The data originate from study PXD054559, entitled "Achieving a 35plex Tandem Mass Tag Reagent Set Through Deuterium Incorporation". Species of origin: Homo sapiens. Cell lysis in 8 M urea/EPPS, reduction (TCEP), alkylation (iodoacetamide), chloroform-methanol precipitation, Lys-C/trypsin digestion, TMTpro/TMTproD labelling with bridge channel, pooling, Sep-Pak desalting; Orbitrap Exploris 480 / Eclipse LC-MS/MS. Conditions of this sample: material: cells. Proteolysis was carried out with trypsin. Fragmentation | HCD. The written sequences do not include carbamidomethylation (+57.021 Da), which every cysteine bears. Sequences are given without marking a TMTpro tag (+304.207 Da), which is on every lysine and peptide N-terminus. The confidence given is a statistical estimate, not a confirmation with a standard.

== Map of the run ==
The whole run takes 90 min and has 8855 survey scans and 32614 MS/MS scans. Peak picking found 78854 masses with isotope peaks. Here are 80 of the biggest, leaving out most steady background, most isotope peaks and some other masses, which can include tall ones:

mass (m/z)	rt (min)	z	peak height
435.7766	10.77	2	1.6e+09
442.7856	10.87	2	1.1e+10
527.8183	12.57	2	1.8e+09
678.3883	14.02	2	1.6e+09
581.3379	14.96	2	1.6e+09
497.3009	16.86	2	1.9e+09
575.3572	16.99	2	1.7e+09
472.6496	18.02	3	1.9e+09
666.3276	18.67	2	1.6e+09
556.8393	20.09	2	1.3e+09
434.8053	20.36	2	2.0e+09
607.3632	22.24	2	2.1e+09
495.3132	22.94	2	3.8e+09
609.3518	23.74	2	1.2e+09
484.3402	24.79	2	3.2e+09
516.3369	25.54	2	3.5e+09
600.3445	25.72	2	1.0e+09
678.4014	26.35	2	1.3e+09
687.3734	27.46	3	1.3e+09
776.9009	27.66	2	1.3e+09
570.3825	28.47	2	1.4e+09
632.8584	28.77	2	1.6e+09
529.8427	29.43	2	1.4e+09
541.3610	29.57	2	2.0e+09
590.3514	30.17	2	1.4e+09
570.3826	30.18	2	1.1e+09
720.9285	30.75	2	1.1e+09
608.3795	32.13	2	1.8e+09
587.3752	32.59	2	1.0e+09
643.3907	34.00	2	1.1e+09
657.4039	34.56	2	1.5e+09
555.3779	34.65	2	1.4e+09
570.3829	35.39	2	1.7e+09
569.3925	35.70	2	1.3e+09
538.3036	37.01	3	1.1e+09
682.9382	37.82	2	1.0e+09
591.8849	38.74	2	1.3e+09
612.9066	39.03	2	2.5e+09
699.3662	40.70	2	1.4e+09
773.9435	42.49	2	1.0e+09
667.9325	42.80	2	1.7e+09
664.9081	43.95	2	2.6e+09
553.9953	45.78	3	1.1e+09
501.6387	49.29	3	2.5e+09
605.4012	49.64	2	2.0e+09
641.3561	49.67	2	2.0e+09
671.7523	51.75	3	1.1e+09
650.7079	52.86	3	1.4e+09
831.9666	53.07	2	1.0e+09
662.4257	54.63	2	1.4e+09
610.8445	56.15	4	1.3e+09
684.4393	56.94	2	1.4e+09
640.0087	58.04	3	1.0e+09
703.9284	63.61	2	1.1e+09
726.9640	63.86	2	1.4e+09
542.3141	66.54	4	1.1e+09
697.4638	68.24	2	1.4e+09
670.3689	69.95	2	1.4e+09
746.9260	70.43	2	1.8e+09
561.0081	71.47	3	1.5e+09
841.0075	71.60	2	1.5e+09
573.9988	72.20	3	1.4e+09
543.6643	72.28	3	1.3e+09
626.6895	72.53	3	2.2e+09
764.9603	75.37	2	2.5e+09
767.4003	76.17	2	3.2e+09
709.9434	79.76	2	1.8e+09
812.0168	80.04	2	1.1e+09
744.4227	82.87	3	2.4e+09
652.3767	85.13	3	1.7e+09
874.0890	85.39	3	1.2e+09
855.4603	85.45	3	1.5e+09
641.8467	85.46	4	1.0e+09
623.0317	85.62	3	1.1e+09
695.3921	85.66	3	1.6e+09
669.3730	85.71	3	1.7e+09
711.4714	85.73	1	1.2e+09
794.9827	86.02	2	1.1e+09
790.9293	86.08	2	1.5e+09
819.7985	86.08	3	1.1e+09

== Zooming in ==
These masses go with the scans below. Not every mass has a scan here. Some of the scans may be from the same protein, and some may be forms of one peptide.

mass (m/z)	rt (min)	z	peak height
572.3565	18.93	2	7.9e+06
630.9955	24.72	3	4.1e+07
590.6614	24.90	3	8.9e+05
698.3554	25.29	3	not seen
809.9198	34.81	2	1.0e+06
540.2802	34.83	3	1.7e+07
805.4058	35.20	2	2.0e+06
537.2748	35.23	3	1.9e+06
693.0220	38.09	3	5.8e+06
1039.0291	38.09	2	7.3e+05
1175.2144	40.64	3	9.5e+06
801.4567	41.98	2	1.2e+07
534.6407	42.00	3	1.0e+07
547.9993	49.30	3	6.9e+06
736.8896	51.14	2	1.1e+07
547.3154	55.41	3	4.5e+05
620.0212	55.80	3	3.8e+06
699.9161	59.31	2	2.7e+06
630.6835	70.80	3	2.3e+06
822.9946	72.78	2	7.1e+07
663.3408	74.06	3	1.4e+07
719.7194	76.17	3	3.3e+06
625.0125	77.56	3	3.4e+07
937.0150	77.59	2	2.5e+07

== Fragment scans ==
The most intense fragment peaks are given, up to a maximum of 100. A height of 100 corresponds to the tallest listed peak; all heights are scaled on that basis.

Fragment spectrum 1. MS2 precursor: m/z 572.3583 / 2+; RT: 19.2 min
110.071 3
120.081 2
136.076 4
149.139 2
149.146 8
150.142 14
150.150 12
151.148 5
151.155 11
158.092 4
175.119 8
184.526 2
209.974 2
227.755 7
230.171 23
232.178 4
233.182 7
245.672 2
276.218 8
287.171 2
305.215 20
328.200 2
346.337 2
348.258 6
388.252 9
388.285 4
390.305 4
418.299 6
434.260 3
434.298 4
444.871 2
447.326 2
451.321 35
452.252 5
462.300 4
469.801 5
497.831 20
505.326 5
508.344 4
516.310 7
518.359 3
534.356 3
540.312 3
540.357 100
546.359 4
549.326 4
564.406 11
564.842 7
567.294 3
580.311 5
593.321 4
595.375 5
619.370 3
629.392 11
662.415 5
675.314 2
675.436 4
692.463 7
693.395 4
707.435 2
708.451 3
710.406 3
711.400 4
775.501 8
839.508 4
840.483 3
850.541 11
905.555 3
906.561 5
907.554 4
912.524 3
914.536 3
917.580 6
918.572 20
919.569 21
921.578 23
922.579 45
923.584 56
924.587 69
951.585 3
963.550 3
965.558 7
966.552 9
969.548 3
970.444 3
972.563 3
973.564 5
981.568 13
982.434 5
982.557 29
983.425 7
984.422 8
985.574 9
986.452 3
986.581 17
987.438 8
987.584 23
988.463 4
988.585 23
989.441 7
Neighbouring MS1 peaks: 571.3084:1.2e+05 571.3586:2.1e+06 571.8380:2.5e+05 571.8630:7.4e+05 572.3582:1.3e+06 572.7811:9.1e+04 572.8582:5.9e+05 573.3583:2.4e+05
Interpreted peaks: no assignments
Proposed sequence: unidentified

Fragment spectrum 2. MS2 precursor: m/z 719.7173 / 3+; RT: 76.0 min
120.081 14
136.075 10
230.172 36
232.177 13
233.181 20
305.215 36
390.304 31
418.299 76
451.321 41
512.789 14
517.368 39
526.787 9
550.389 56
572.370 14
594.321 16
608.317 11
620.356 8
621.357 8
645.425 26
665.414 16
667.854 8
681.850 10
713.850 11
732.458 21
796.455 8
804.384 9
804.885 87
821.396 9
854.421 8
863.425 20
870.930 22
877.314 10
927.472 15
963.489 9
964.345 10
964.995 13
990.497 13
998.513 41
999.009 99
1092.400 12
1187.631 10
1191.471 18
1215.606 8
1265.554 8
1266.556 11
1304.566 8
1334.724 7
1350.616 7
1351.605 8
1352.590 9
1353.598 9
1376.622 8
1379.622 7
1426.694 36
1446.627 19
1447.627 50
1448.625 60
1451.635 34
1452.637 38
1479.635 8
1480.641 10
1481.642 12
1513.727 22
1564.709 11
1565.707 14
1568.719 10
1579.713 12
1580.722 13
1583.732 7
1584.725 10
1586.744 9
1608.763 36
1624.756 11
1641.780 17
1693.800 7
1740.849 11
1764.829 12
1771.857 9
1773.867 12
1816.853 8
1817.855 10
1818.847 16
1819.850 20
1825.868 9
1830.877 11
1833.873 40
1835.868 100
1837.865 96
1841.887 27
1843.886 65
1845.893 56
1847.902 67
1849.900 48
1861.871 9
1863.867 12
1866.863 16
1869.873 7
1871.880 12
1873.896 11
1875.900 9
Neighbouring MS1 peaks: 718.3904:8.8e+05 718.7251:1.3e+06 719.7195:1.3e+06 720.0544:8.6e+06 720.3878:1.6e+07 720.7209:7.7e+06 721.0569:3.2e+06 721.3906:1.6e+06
Interpreted peaks: no assignments
Proposed sequence: unidentified

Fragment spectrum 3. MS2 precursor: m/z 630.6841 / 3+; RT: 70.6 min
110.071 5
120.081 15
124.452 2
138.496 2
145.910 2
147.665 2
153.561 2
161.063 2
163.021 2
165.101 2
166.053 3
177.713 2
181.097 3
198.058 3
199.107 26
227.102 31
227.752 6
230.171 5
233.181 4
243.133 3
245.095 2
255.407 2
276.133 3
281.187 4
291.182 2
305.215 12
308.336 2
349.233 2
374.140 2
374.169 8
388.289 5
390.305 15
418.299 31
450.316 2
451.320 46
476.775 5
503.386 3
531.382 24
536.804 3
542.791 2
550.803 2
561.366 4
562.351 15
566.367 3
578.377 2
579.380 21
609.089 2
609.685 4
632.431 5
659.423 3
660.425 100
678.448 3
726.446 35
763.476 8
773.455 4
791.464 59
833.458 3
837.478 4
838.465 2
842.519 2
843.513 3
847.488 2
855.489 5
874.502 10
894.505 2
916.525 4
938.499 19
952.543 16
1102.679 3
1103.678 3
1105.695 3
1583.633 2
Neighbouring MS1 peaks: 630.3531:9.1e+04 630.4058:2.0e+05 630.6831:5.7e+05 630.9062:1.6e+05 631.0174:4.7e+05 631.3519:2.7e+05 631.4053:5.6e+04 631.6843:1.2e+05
Interpreted peaks: imm(F) (120.081) | internal PE-28 (199.107) | internal PE (227.102) | internal IE (243.133) | internal M[+15.9949]P (245.095) | internal FQ (276.133) | intact tag (305.215) | internal M[+15.9949]PE (374.140) | internal PEF (374.169) | a1 (390.305) | b1 (418.299) | y1 (451.320) | y5^2 (476.775) | a2 (503.386) | b2 (531.382) | y2-18 (561.366) | y2-17 (562.351) | y2 (579.380) | a3 (632.431) | b3 (660.425) | y3 (726.446) | a4 (763.476) | b4-18 (773.455) | b4 (791.464) | y4-18 (837.478) | y4-17 (838.465) | y4 (855.489) | b5-64 (874.502) | b5 (938.499) | y5 (952.543)
Proposed sequence: IIEMM[+15.9949]PEFQK [near certain]

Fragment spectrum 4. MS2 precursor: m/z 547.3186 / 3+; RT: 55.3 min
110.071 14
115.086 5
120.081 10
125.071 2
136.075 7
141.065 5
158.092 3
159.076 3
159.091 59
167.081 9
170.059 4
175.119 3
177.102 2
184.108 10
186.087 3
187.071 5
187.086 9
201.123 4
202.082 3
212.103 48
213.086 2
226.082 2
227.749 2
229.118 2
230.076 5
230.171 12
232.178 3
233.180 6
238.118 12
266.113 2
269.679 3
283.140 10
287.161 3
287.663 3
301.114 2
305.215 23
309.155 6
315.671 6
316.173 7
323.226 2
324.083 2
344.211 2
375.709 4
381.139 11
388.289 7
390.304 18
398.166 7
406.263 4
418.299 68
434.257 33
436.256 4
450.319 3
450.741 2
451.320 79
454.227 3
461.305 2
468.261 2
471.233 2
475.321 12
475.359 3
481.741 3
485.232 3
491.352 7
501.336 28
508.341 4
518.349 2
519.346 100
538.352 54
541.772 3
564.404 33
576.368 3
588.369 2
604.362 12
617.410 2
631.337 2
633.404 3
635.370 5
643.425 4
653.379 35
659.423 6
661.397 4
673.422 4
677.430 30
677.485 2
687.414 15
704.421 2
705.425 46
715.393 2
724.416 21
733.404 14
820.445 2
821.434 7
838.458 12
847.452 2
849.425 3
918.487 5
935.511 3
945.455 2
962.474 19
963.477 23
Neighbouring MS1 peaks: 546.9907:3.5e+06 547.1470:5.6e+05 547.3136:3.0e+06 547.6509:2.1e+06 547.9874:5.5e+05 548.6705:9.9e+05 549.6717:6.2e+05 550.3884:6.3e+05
Interpreted peaks: internal NA-28 (158.092) | internal AD-28 (159.076) | imm(W) (159.091) | internal PN-28 (184.108) | internal NA (186.087) | internal AD (187.071) | internal PN (212.103) | y2^2 (269.679) | internal PNA (283.140) | internal NAD (301.114) | intact tag (305.215) | a1 (390.304) | internal PNAD (398.166) | b1 (418.299) | y1 (451.320) | y6^2 (468.261) | a2 (491.352) | b2-18 (501.336) | b2 (519.346) | y2 (538.352) | y3-18 (635.370) | y3 (653.379) | a3 (677.430) | b3-18 (687.414) | b3 (705.425) | y4 (724.416) | y5-18 (820.445) | y5-17 (821.434) | y5 (838.458) | y6-17 (918.487) | y6 (935.511)
Proposed sequence: LTWPNADSK [very likely]

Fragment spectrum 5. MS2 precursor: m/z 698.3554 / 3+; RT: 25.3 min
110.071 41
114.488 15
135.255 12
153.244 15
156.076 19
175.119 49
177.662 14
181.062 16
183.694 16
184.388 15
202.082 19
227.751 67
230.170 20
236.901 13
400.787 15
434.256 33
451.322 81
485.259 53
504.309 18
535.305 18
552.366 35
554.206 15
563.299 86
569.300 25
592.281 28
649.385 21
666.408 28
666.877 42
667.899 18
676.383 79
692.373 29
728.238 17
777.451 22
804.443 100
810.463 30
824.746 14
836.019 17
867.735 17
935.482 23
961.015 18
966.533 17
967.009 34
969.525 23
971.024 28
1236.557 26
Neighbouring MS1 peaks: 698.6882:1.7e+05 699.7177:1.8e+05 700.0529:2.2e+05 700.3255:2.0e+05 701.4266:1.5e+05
Interpreted peaks: b1 (434.256) | y1 (451.322) | a2 (535.305) | y2 (552.366) | b2 (563.299) | y3-17 (649.385) | y3 (666.408) | b3 (676.383) | b4 (804.443) | y5 (810.463) | b5 (935.482)
Proposed sequence: EEIQMSNM[+15.9949]GSNTK [very likely]

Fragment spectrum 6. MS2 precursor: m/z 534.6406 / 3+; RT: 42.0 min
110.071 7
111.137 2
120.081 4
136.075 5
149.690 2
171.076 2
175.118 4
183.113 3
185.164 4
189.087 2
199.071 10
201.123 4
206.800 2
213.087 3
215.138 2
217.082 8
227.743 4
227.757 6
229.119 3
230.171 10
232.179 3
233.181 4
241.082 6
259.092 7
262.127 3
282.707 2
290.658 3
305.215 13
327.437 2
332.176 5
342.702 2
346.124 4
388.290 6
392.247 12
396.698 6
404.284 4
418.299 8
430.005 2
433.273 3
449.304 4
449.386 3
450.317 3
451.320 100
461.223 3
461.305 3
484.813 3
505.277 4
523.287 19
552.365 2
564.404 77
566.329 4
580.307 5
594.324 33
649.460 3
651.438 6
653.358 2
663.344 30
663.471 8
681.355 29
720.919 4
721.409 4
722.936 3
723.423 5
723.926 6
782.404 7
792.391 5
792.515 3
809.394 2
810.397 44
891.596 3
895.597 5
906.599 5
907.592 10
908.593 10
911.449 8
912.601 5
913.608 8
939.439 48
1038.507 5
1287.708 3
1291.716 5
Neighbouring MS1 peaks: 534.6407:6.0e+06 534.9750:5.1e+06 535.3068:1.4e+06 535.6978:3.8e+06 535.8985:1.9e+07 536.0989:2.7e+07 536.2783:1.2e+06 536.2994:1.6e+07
Interpreted peaks: internal SE-28 (189.087) | internal SE-18 (199.071) | internal EV-28 (201.123) | internal SE (217.082) | internal EV (229.119) | internal EE-18 (241.082) | internal EE (259.092) | y2^2 (282.707) | intact tag (305.215) | internal SEE (346.124) | b1 (392.247) | y1 (451.320) | b2-18 (505.277) | b2 (523.287) | y2 (564.404) | a3 (566.329) | b3 (594.324) | a4 (653.358) | b4-18 (663.344) | y3 (663.471) | b4 (681.355) | a5 (782.404) | b5-18 (792.391) | y4 (792.515) | b5 (810.397) | a6 (911.449) | b6 (939.439) | b7 (1038.507)
Proposed sequence: SMASEEVLK [near certain]

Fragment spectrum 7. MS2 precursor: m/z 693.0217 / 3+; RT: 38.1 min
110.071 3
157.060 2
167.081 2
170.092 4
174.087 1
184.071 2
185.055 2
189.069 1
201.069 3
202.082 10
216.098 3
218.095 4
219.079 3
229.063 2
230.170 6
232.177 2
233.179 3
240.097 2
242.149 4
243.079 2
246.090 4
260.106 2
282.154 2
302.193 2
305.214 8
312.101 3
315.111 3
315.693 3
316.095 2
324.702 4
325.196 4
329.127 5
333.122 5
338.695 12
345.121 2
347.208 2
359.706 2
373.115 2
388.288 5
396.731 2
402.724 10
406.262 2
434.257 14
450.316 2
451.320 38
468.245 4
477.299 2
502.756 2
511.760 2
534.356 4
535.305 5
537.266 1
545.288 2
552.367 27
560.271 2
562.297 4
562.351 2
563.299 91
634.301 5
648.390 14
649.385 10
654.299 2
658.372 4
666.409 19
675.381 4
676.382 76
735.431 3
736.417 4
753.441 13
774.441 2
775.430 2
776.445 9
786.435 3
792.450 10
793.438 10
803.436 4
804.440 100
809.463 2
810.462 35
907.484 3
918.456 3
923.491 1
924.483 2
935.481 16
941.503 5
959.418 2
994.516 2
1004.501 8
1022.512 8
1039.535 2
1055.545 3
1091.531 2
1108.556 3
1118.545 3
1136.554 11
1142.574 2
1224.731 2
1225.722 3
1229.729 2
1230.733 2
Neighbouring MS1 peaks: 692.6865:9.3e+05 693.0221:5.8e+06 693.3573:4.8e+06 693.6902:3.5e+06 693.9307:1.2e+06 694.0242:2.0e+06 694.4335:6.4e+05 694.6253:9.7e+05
Relative to scan 5, the neutral mass is about 16.00 Da lighter. Recurring here: scan 5's b2, b3, b4, b5, y1, y2, y3 and y5.
Interpreted peaks: internal SN-28 (174.087) | internal SN-18 (184.071) | internal MG (189.069) | internal MS-18 (201.069) | internal SN (202.082) | internal NT (216.098) | internal NM-28 (218.095) | internal MS (219.079) | internal IQ (242.149) | internal NM (246.090) | internal QM (260.106) | intact tag (305.214) | internal MSN-18 (315.111) | y3-18^2 (324.702) | y3-17^2 (325.196) | internal MSN (333.122) | y5-18^2 (396.731) | a1 (406.262) | b1 (434.257) | y1 (451.320) | y2-18 (534.356) | a2 (535.305) | b2-18 (545.288) | y2 (552.367) | b2 (563.299) | a3 (648.390) | y3-17 (649.385) | b3-18 (658.372) | y3 (666.409) | b3 (676.382) | y4-18 (735.431) | y4-17 (736.417) | y4 (753.441) | a4 (776.445) | b4-18 (786.435) | y5-18 (792.450) | y5-17 (793.438) | b4 (804.440) | y5 (810.462) | a5 (907.484) | b5-17 (918.456) | y6-18 (923.491) | y6-17 (924.483) | b5 (935.481) | y6 (941.503) | a6 (994.516) | b6-18 (1004.501) | b6 (1022.512) | y7 (1055.545) | a7 (1108.556) | b7-18 (1118.545) | b7 (1136.554) | y8 (1142.574)
Proposed sequence: EEIQMSNMGSNTK [near certain]

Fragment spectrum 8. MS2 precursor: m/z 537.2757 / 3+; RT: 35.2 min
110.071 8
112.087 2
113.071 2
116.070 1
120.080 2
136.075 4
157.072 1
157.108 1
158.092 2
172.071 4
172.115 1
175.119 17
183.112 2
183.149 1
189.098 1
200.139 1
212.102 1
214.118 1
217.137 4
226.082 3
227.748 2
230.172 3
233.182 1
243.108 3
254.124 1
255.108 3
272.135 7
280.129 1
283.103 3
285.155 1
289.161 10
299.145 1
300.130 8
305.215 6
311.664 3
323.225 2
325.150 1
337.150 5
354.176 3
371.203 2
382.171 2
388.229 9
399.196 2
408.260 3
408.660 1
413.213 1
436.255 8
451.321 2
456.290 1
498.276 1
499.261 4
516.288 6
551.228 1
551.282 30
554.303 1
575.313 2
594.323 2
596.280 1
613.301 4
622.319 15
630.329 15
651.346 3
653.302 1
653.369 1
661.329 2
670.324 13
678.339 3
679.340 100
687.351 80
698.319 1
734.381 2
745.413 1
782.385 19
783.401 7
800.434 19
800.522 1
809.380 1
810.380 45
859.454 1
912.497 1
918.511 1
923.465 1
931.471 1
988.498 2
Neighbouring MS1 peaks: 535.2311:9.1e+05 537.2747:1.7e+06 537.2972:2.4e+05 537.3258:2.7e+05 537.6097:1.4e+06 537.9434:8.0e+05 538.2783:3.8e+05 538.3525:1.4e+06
Interpreted peaks: imm(R-17) (112.087) | y1-18 (157.108) | y1-17 (158.092) | internal GN (172.071) | y1 (175.119) | internal VN (214.118) | internal NQ (243.108) | y2-17 (272.135) | internal IGN (285.155) | y2 (289.161) | internal GNQ (300.130) | intact tag (305.215) | y3-17 (371.203) | y3 (388.229) | internal GNQV (399.196) | a1 (408.260) | internal IGNQ (413.213) | b1 (436.255) | y4-18 (498.276) | y4-17 (499.261) | y4 (516.288) | b2 (551.282) | a3 (594.323) | y5-17 (613.301) | b3 (622.319) | y5 (630.329) | a4 (651.346) | b4-18 (661.329) | y6-17 (670.324) | b4 (679.340) | y6 (687.351) | a5 (782.385) | y7-17 (783.401) | y7 (800.434) | b5 (810.380) | b6 (923.465) | y8 (931.471) | y9 (988.498)
Proposed sequence: MDAGMIGNQVNR [near certain]

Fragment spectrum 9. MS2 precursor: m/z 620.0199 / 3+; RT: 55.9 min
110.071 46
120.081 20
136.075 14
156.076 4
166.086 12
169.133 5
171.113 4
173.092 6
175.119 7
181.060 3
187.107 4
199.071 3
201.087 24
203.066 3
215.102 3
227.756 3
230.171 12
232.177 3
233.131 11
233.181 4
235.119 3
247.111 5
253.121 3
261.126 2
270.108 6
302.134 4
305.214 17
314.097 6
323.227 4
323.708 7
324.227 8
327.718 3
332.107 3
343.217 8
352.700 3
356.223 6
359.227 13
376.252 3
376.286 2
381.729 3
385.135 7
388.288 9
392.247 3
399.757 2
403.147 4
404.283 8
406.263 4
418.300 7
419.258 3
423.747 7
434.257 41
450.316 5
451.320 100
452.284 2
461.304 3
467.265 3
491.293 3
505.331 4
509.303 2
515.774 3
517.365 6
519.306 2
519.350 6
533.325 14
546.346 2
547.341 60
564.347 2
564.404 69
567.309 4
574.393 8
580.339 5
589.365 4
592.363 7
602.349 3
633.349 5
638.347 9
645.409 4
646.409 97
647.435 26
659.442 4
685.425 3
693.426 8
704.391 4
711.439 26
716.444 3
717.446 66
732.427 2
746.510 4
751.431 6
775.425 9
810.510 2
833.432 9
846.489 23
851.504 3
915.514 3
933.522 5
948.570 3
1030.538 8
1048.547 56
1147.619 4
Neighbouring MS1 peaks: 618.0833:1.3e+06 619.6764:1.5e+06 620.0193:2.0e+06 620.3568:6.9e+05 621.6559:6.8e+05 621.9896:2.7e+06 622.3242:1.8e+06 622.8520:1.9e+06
Interpreted peaks: internal VA (171.113) | internal AE-28 (173.092) | internal DV-28 (187.107) | internal AE (201.087) | internal SD (203.066) | internal DV (215.102) | internal M[+15.9949]L-28 (233.131) | internal VM[+15.9949] (247.111) | internal M[+15.9949]L (261.126) | internal SDV (302.134) | intact tag (305.214) | internal ESD-18 (314.097) | y3-64^2 (324.227) | internal ESD (332.107) | y3^2 (356.223) | internal AESD (403.147) | a1 (406.263) | b1 (434.257) | y1 (451.320) | a2 (519.350) | b2 (547.341) | y2 (564.404) | b3 (646.409) | y3-18 (693.426) | y10-17^2 (704.391) | y3 (711.439) | b4 (717.446) | y4-64 (746.510) | y4 (810.510) | b5 (846.489) | b6-18 (915.514) | b6 (933.522) | y6-64 (948.570) | b7-18 (1030.538) | b7 (1048.547) | b8 (1147.619)
Proposed sequence: EIVAESDVM[+15.9949]LK [near certain]

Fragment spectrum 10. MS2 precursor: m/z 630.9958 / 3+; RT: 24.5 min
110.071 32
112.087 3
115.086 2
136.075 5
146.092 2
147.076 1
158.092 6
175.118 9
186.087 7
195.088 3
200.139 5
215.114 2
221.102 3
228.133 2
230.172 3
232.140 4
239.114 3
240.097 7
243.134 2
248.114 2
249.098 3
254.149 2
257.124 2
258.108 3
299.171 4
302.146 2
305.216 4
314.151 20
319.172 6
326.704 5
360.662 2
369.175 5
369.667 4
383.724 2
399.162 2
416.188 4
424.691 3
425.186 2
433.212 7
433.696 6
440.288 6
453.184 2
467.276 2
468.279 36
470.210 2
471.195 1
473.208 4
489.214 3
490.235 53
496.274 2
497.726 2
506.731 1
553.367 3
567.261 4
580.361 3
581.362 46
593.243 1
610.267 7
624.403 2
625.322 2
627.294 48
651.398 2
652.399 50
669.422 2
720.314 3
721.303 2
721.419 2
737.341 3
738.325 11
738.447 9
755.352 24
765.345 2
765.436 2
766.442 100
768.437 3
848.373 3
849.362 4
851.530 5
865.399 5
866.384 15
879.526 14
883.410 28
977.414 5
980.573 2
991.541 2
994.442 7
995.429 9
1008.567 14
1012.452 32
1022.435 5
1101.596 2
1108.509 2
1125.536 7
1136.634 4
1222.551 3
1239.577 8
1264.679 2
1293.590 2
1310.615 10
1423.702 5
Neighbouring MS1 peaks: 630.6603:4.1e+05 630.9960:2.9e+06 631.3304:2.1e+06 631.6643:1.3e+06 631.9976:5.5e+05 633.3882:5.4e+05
Interpreted peaks: imm(H) (110.071) | imm(R-17) (112.087) | imm(Y) (136.075) | y1-17 (158.092) | y1 (175.118) | internal AN (186.087) | internal HG (195.088) | internal NI-28 (200.139) | y2-17 (215.114) | internal NI (228.133) | y2 (232.140) | internal EQ-18 (240.097) | internal IE (243.134) | internal QQ (257.124) | internal EQ (258.108) | internal LAN (299.171) | y3-17 (302.146) | intact tag (305.216) | y6^2 (314.151) | y3 (319.172) | y7-18^2 (369.175) | y7-17^2 (369.667) | y4-17 (416.188) | y4 (433.212) | y8-17^2 (433.696) | b1 (468.279) | y5-17 (473.208) | y5 (490.235) | y9-18^2 (497.726) | y9^2 (506.731) | a2 (553.367) | b2 (581.362) | y6-17 (610.267) | a3 (624.403) | parent-17^3 (625.322) | y6 (627.294) | b3 (652.399) | y7-18 (737.341) | y7-17 (738.325) | a4 (738.447) | y7 (755.352) | b4 (766.442) | a5 (851.530) | y8-18 (865.399) | y8-17 (866.384) | b5 (879.526) | y8 (883.410) | a6 (980.573) | b6-17 (991.541) | y9-18 (994.442) | y9-17 (995.429) | b6 (1008.567) | y9 (1012.452) | y10-17 (1108.509) | y10 (1125.536) | b7 (1136.634) | y11-17 (1222.551) | y11 (1239.577) | b8 (1264.679) | y12-17 (1293.590) | y12 (1310.615) | y13 (1423.702)
Proposed sequence: YLANIEQQHGNSGR [near certain]

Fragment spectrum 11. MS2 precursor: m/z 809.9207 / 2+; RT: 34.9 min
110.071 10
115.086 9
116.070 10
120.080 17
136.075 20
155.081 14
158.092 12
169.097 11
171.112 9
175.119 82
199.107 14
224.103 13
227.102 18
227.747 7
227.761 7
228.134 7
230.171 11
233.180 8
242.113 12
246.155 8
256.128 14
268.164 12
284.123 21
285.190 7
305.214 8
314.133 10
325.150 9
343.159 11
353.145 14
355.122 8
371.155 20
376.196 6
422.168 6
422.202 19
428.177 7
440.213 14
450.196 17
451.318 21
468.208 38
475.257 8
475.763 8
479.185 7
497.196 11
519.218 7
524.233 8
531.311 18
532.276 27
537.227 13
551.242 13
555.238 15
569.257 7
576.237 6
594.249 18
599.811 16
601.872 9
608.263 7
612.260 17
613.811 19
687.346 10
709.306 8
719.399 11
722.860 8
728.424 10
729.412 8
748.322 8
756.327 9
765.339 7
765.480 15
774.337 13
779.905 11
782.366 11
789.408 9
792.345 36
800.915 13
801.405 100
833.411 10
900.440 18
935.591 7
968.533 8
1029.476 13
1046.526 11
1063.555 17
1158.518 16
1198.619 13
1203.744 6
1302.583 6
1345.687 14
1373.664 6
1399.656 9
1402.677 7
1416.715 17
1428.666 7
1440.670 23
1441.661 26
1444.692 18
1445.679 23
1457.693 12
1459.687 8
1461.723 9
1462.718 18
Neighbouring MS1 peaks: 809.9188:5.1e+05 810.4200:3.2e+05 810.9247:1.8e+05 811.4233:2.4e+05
Interpreted peaks: imm(F) (120.080) | imm(Y) (136.075) | y1-17 (158.092) | y1 (175.119) | y2 (246.155) | intact tag (305.214) | y3-17 (376.196) | b5^2 (475.257) | b5^2 isotope (475.763) | b6^2 (532.276) | b7^2 (613.811) | b8^2 (687.346) | b3 (719.399) | b9^2 (722.860) | parent-18^2 (800.915) | parent-17^2 (801.405) | b4-17 (833.411) | y7 (900.440) | y8 (1029.476) | b6-17 (1046.526) | b6 (1063.555) | y9 (1158.518) | a8 (1345.687) | b8 (1373.664)
Proposed sequence: REEMVNYFAR [near certain]

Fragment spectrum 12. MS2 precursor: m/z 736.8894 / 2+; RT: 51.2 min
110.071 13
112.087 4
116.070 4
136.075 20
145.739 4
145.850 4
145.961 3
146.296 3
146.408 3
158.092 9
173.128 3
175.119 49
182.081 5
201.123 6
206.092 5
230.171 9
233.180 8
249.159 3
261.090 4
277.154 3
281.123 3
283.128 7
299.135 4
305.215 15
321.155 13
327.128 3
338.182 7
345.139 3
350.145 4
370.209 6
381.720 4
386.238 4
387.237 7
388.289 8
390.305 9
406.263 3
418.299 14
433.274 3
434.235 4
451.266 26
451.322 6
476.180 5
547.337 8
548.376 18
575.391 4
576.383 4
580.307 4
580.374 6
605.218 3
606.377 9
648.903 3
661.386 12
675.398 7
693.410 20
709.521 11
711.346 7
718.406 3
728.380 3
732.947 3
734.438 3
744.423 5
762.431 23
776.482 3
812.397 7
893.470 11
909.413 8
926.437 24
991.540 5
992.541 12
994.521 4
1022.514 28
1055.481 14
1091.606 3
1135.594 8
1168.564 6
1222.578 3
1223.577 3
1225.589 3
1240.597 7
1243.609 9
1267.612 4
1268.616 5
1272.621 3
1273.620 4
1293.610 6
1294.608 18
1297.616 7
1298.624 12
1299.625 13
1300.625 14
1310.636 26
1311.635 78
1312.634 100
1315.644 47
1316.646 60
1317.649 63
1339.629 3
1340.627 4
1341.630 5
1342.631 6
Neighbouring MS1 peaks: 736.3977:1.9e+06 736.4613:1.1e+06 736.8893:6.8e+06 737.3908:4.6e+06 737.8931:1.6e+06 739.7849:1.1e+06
Interpreted peaks: imm(R-17) (112.087) | imm(Y) (136.075) | y1-17 (158.092) | y1 (175.119) | intact tag (305.215) | y2-17 (321.155) | internal ENT-18 (327.128) | y2 (338.182) | internal ENT (345.139) | a1 (390.305) | b1 (418.299) | y3-17 (434.235) | y3 (451.266) | internal ENTM (476.180) | b2 (547.337) | y4 (580.307) | b3 (661.386) | y5 (711.346) | parent-17^2 (728.380) | a4 (734.438) | b4-18 (744.423) | b4 (762.431) | y6 (812.397) | b5 (893.470) | y7-17 (909.413) | y7 (926.437) | a6 (994.521) | b6 (1022.514) | y8 (1055.481) | b7 (1135.594)
Proposed sequence: LENTMELYR [near certain]

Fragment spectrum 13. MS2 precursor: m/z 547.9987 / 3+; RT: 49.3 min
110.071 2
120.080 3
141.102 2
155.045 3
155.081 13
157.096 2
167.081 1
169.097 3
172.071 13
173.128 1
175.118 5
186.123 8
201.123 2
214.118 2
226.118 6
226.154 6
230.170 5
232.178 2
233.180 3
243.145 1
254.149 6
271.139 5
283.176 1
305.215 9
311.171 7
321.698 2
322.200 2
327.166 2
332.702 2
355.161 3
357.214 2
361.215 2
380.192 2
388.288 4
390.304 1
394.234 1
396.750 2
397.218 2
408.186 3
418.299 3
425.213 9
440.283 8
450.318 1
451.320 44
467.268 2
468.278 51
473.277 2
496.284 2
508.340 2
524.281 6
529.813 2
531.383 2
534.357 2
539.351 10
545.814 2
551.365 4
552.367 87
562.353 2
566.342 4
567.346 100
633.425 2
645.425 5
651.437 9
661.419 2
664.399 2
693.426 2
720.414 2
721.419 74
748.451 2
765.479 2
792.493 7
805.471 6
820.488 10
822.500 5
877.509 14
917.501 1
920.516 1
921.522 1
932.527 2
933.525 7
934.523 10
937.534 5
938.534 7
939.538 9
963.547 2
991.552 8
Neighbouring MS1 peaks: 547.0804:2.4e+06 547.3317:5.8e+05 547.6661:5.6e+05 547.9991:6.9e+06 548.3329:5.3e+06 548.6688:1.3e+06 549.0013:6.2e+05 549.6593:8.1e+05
Interpreted peaks: internal PG (155.081) | internal GV (157.096) | internal GN (172.071) | internal VT-28 (173.128) | internal NV-28 (186.123) | internal VT (201.123) | internal NV (214.118) | internal VPG (254.149) | internal VGN (271.139) | intact tag (305.215) | internal PGVG (311.171) | internal PGVGN (425.213) | a1 (440.283) | y1 (451.320) | b1 (468.278) | internal PGVGNV (524.281) | y8-17^2 (529.813) | y2-18 (534.357) | a2 (539.351) | y2 (552.367) | b2 (567.346) | y3-18 (633.425) | y3 (651.437) | b3 (664.399) | a4 (693.426) | b4 (721.419) | y4-17 (748.451) | y4 (765.479) | a5 (792.493) | y5-17 (805.471) | b5 (820.488) | y5 (822.500) | b6 (877.509) | b7 (991.552)
Proposed sequence: YVPGVGNVTK [near certain]

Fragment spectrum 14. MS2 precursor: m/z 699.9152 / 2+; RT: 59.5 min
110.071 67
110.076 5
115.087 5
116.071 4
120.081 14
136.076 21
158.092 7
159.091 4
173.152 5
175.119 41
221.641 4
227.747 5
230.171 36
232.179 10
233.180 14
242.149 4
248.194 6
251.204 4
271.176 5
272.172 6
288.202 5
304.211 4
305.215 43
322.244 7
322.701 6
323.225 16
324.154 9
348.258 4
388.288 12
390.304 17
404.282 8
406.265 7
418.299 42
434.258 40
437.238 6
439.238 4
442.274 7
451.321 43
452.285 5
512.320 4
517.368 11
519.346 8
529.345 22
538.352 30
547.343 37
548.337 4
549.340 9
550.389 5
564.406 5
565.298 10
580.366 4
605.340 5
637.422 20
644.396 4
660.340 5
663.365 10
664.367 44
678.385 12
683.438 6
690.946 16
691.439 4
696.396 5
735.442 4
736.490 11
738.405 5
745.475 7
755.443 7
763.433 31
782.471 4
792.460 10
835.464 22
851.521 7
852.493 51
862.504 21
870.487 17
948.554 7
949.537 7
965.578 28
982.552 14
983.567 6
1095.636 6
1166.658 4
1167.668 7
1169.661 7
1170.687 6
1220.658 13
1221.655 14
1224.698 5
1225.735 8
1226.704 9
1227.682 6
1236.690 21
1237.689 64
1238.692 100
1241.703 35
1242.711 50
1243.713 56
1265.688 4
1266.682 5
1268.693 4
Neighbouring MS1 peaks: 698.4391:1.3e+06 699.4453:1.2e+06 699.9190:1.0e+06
Interpreted peaks: y1-17 (158.092) | y1 (175.119) | y2-17 (271.176) | y2 (288.202) | intact tag (305.215) | internal PPE (324.154) | a1 (406.265) | b1 (434.258) | internal LPPE (437.238) | y4-17 (512.320) | a2 (519.346) | y4 (529.345) | b2 (547.343) | internal PPELQ (565.298) | b3 (644.396) | internal PPELQI (678.385) | y6-17 (738.405) | y6 (755.443) | y7-17 (835.464) | y7 (852.493) | b5 (870.487) | y8-17 (948.554) | y8 (965.578) | b6 (983.567)
Proposed sequence: ELPPELQIR [near certain]

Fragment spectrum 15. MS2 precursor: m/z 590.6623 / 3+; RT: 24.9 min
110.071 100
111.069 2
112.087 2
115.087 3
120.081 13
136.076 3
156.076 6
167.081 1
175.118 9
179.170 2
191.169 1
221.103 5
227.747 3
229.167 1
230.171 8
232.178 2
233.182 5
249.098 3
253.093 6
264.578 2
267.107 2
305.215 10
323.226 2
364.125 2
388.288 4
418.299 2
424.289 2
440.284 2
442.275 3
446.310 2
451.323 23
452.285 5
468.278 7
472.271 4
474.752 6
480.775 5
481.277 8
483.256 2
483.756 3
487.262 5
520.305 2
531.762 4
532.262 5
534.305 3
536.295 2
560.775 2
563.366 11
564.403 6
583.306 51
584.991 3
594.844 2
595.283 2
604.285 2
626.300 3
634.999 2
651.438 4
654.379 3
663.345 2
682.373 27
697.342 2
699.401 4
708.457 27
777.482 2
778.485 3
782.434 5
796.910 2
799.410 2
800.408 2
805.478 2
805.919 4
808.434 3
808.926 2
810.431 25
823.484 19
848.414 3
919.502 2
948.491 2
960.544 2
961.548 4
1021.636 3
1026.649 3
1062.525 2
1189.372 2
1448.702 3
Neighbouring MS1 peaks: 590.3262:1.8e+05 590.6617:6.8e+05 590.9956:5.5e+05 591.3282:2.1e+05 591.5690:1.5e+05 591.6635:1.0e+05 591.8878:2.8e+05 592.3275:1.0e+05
Interpreted peaks: imm(H) (110.071) | imm(Y) (136.076) | internal HN[+0.9840] (253.093) | intact tag (305.215) | a1 (440.284) | y1 (451.323) | b1 (468.278) | y6^2 (480.775) | b6^2 (531.762) | y7-17^2 (536.295) | y2 (564.403) | b2 (583.306) | parent-17^3 (584.991) | y3 (651.438) | a3 (654.379) | b3 (682.373) | y4 (708.457) | a4 (782.434) | y5-18 (805.478) | b4 (810.431) | y5 (823.484) | y6 (960.544) | b6 (1062.525)
Proposed sequence: YDVQHN[+0.9840]GSLK [near certain]

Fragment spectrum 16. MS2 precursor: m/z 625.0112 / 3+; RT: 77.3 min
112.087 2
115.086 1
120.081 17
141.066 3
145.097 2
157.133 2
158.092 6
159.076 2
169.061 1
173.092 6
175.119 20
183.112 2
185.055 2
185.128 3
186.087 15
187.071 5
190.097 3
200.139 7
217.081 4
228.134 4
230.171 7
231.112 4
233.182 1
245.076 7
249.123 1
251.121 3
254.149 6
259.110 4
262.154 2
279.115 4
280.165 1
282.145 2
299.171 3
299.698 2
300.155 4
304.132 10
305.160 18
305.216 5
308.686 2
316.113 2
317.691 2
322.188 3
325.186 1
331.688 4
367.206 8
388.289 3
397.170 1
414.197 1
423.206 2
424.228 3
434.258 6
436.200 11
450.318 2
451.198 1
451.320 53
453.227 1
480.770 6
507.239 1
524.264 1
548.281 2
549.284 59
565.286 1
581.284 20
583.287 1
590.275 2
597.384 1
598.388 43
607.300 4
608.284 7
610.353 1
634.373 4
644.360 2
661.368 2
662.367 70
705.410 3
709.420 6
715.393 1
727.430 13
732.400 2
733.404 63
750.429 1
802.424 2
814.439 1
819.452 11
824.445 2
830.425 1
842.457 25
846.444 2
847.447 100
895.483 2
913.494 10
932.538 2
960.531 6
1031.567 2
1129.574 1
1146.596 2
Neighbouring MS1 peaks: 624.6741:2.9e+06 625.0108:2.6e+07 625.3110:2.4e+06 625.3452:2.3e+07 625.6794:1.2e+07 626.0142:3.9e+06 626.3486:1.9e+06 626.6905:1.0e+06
Interpreted peaks: imm(F) (120.081) | internal IA-28 (157.133) | internal AN-28 (158.092) | internal AD-28 (159.076) | internal IA (185.128) | internal AN (186.087) | internal AD (187.071) | internal NL-28 (200.139) | internal DE-28 (217.081) | internal NL (228.134) | internal DE (245.076) | internal IAN (299.171) | y2^2 (299.698) | internal DIA (300.155) | intact tag (305.216) | internal ADE (316.113) | internal DIAN (414.197) | b1 (434.258) | y1 (451.320) | b2 (549.284) | y2 (598.388) | a3 (634.373) | b3-18 (644.360) | b3 (662.367) | a4 (705.410) | y3-18 (709.420) | b4-18 (715.393) | y3 (727.430) | b4 (733.404) | a5 (819.452) | y4-18 (824.445) | b5-17 (830.425) | y4 (842.457) | b5 (847.447) | y5-18 (895.483) | y5 (913.494) | a6 (932.538) | b6 (960.531) | b7 (1031.567) | b8-17 (1129.574) | b8 (1146.596)
Proposed sequence: EDIANLADEFK [near certain]

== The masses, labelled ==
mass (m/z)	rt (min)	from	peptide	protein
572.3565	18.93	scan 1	no label	-
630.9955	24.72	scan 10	YLANIEQQHGNSGR	NUP50
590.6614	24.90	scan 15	YDVQHN[+0.9840]GSLK	PPIP5K2
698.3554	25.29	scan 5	EEIQMSNM[+15.9949]GSNTK	CTNND1
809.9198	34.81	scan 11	REEMVNYFAR	NAA35
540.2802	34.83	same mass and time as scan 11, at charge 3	REEMVNYFAR	NAA35
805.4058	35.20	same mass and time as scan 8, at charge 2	MDAGMIGNQVNR	NAA35
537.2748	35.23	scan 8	MDAGMIGNQVNR	NAA35
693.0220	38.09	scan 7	EEIQMSNMGSNTK	CTNND1
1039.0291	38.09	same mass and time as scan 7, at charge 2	EEIQMSNMGSNTK	CTNND1
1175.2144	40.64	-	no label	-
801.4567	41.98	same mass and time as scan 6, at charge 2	SMASEEVLK	NUP50
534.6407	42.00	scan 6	SMASEEVLK	NUP50
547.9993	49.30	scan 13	YVPGVGNVTK	UBR1
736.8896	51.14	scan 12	LENTMELYR	PPIP5K2
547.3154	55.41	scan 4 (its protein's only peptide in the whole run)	LTWPNADSK	SLC20A1 (rests on one peptide)
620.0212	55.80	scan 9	EIVAESDVM[+15.9949]LK	NT5C3A
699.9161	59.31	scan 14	ELPPELQIR	UBR1
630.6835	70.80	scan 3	IIEMM[+15.9949]PEFQK	NT5C3A
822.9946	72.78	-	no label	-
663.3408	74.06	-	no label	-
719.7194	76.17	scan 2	no label	-
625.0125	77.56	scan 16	EDIANLADEFK	ACO2
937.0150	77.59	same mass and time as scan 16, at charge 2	EDIANLADEFK	ACO2

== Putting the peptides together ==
- Scans 3 and 9: 2 peptides of Cytosolic 5'-nucleotidase 3A (NT5C3A, Q9H0P0). These scans cover residues 48-57 and 172-182 of its 336 residues.
- Scans 6 and 10: 2 peptides of Nuclear pore complex protein Nup50 (NUP50, Q9UKX7). These scans cover residues 28-36 and 193-206 of its 468 residues.
- Scans 8 and 11: 2 peptides of N-alpha-acetyltransferase 35, NatC auxiliary subunit (NAA35, Q5VZE5). These scans cover residues 70-81 and 322-331 of its 725 residues.
- Scans 12 and 15: 2 peptides of Inositol hexakisphosphate and diphosphoinositol-pentakisphosphate kinase 2 (PPIP5K2, O43314). These scans cover residues 732-750 of its 1243 residues.
- Scans 13 and 14: 2 peptides of E3 ubiquitin-protein ligase UBR1 (UBR1, Q8IWV7). These scans cover residues 212-220 and 755-764 of its 1749 residues.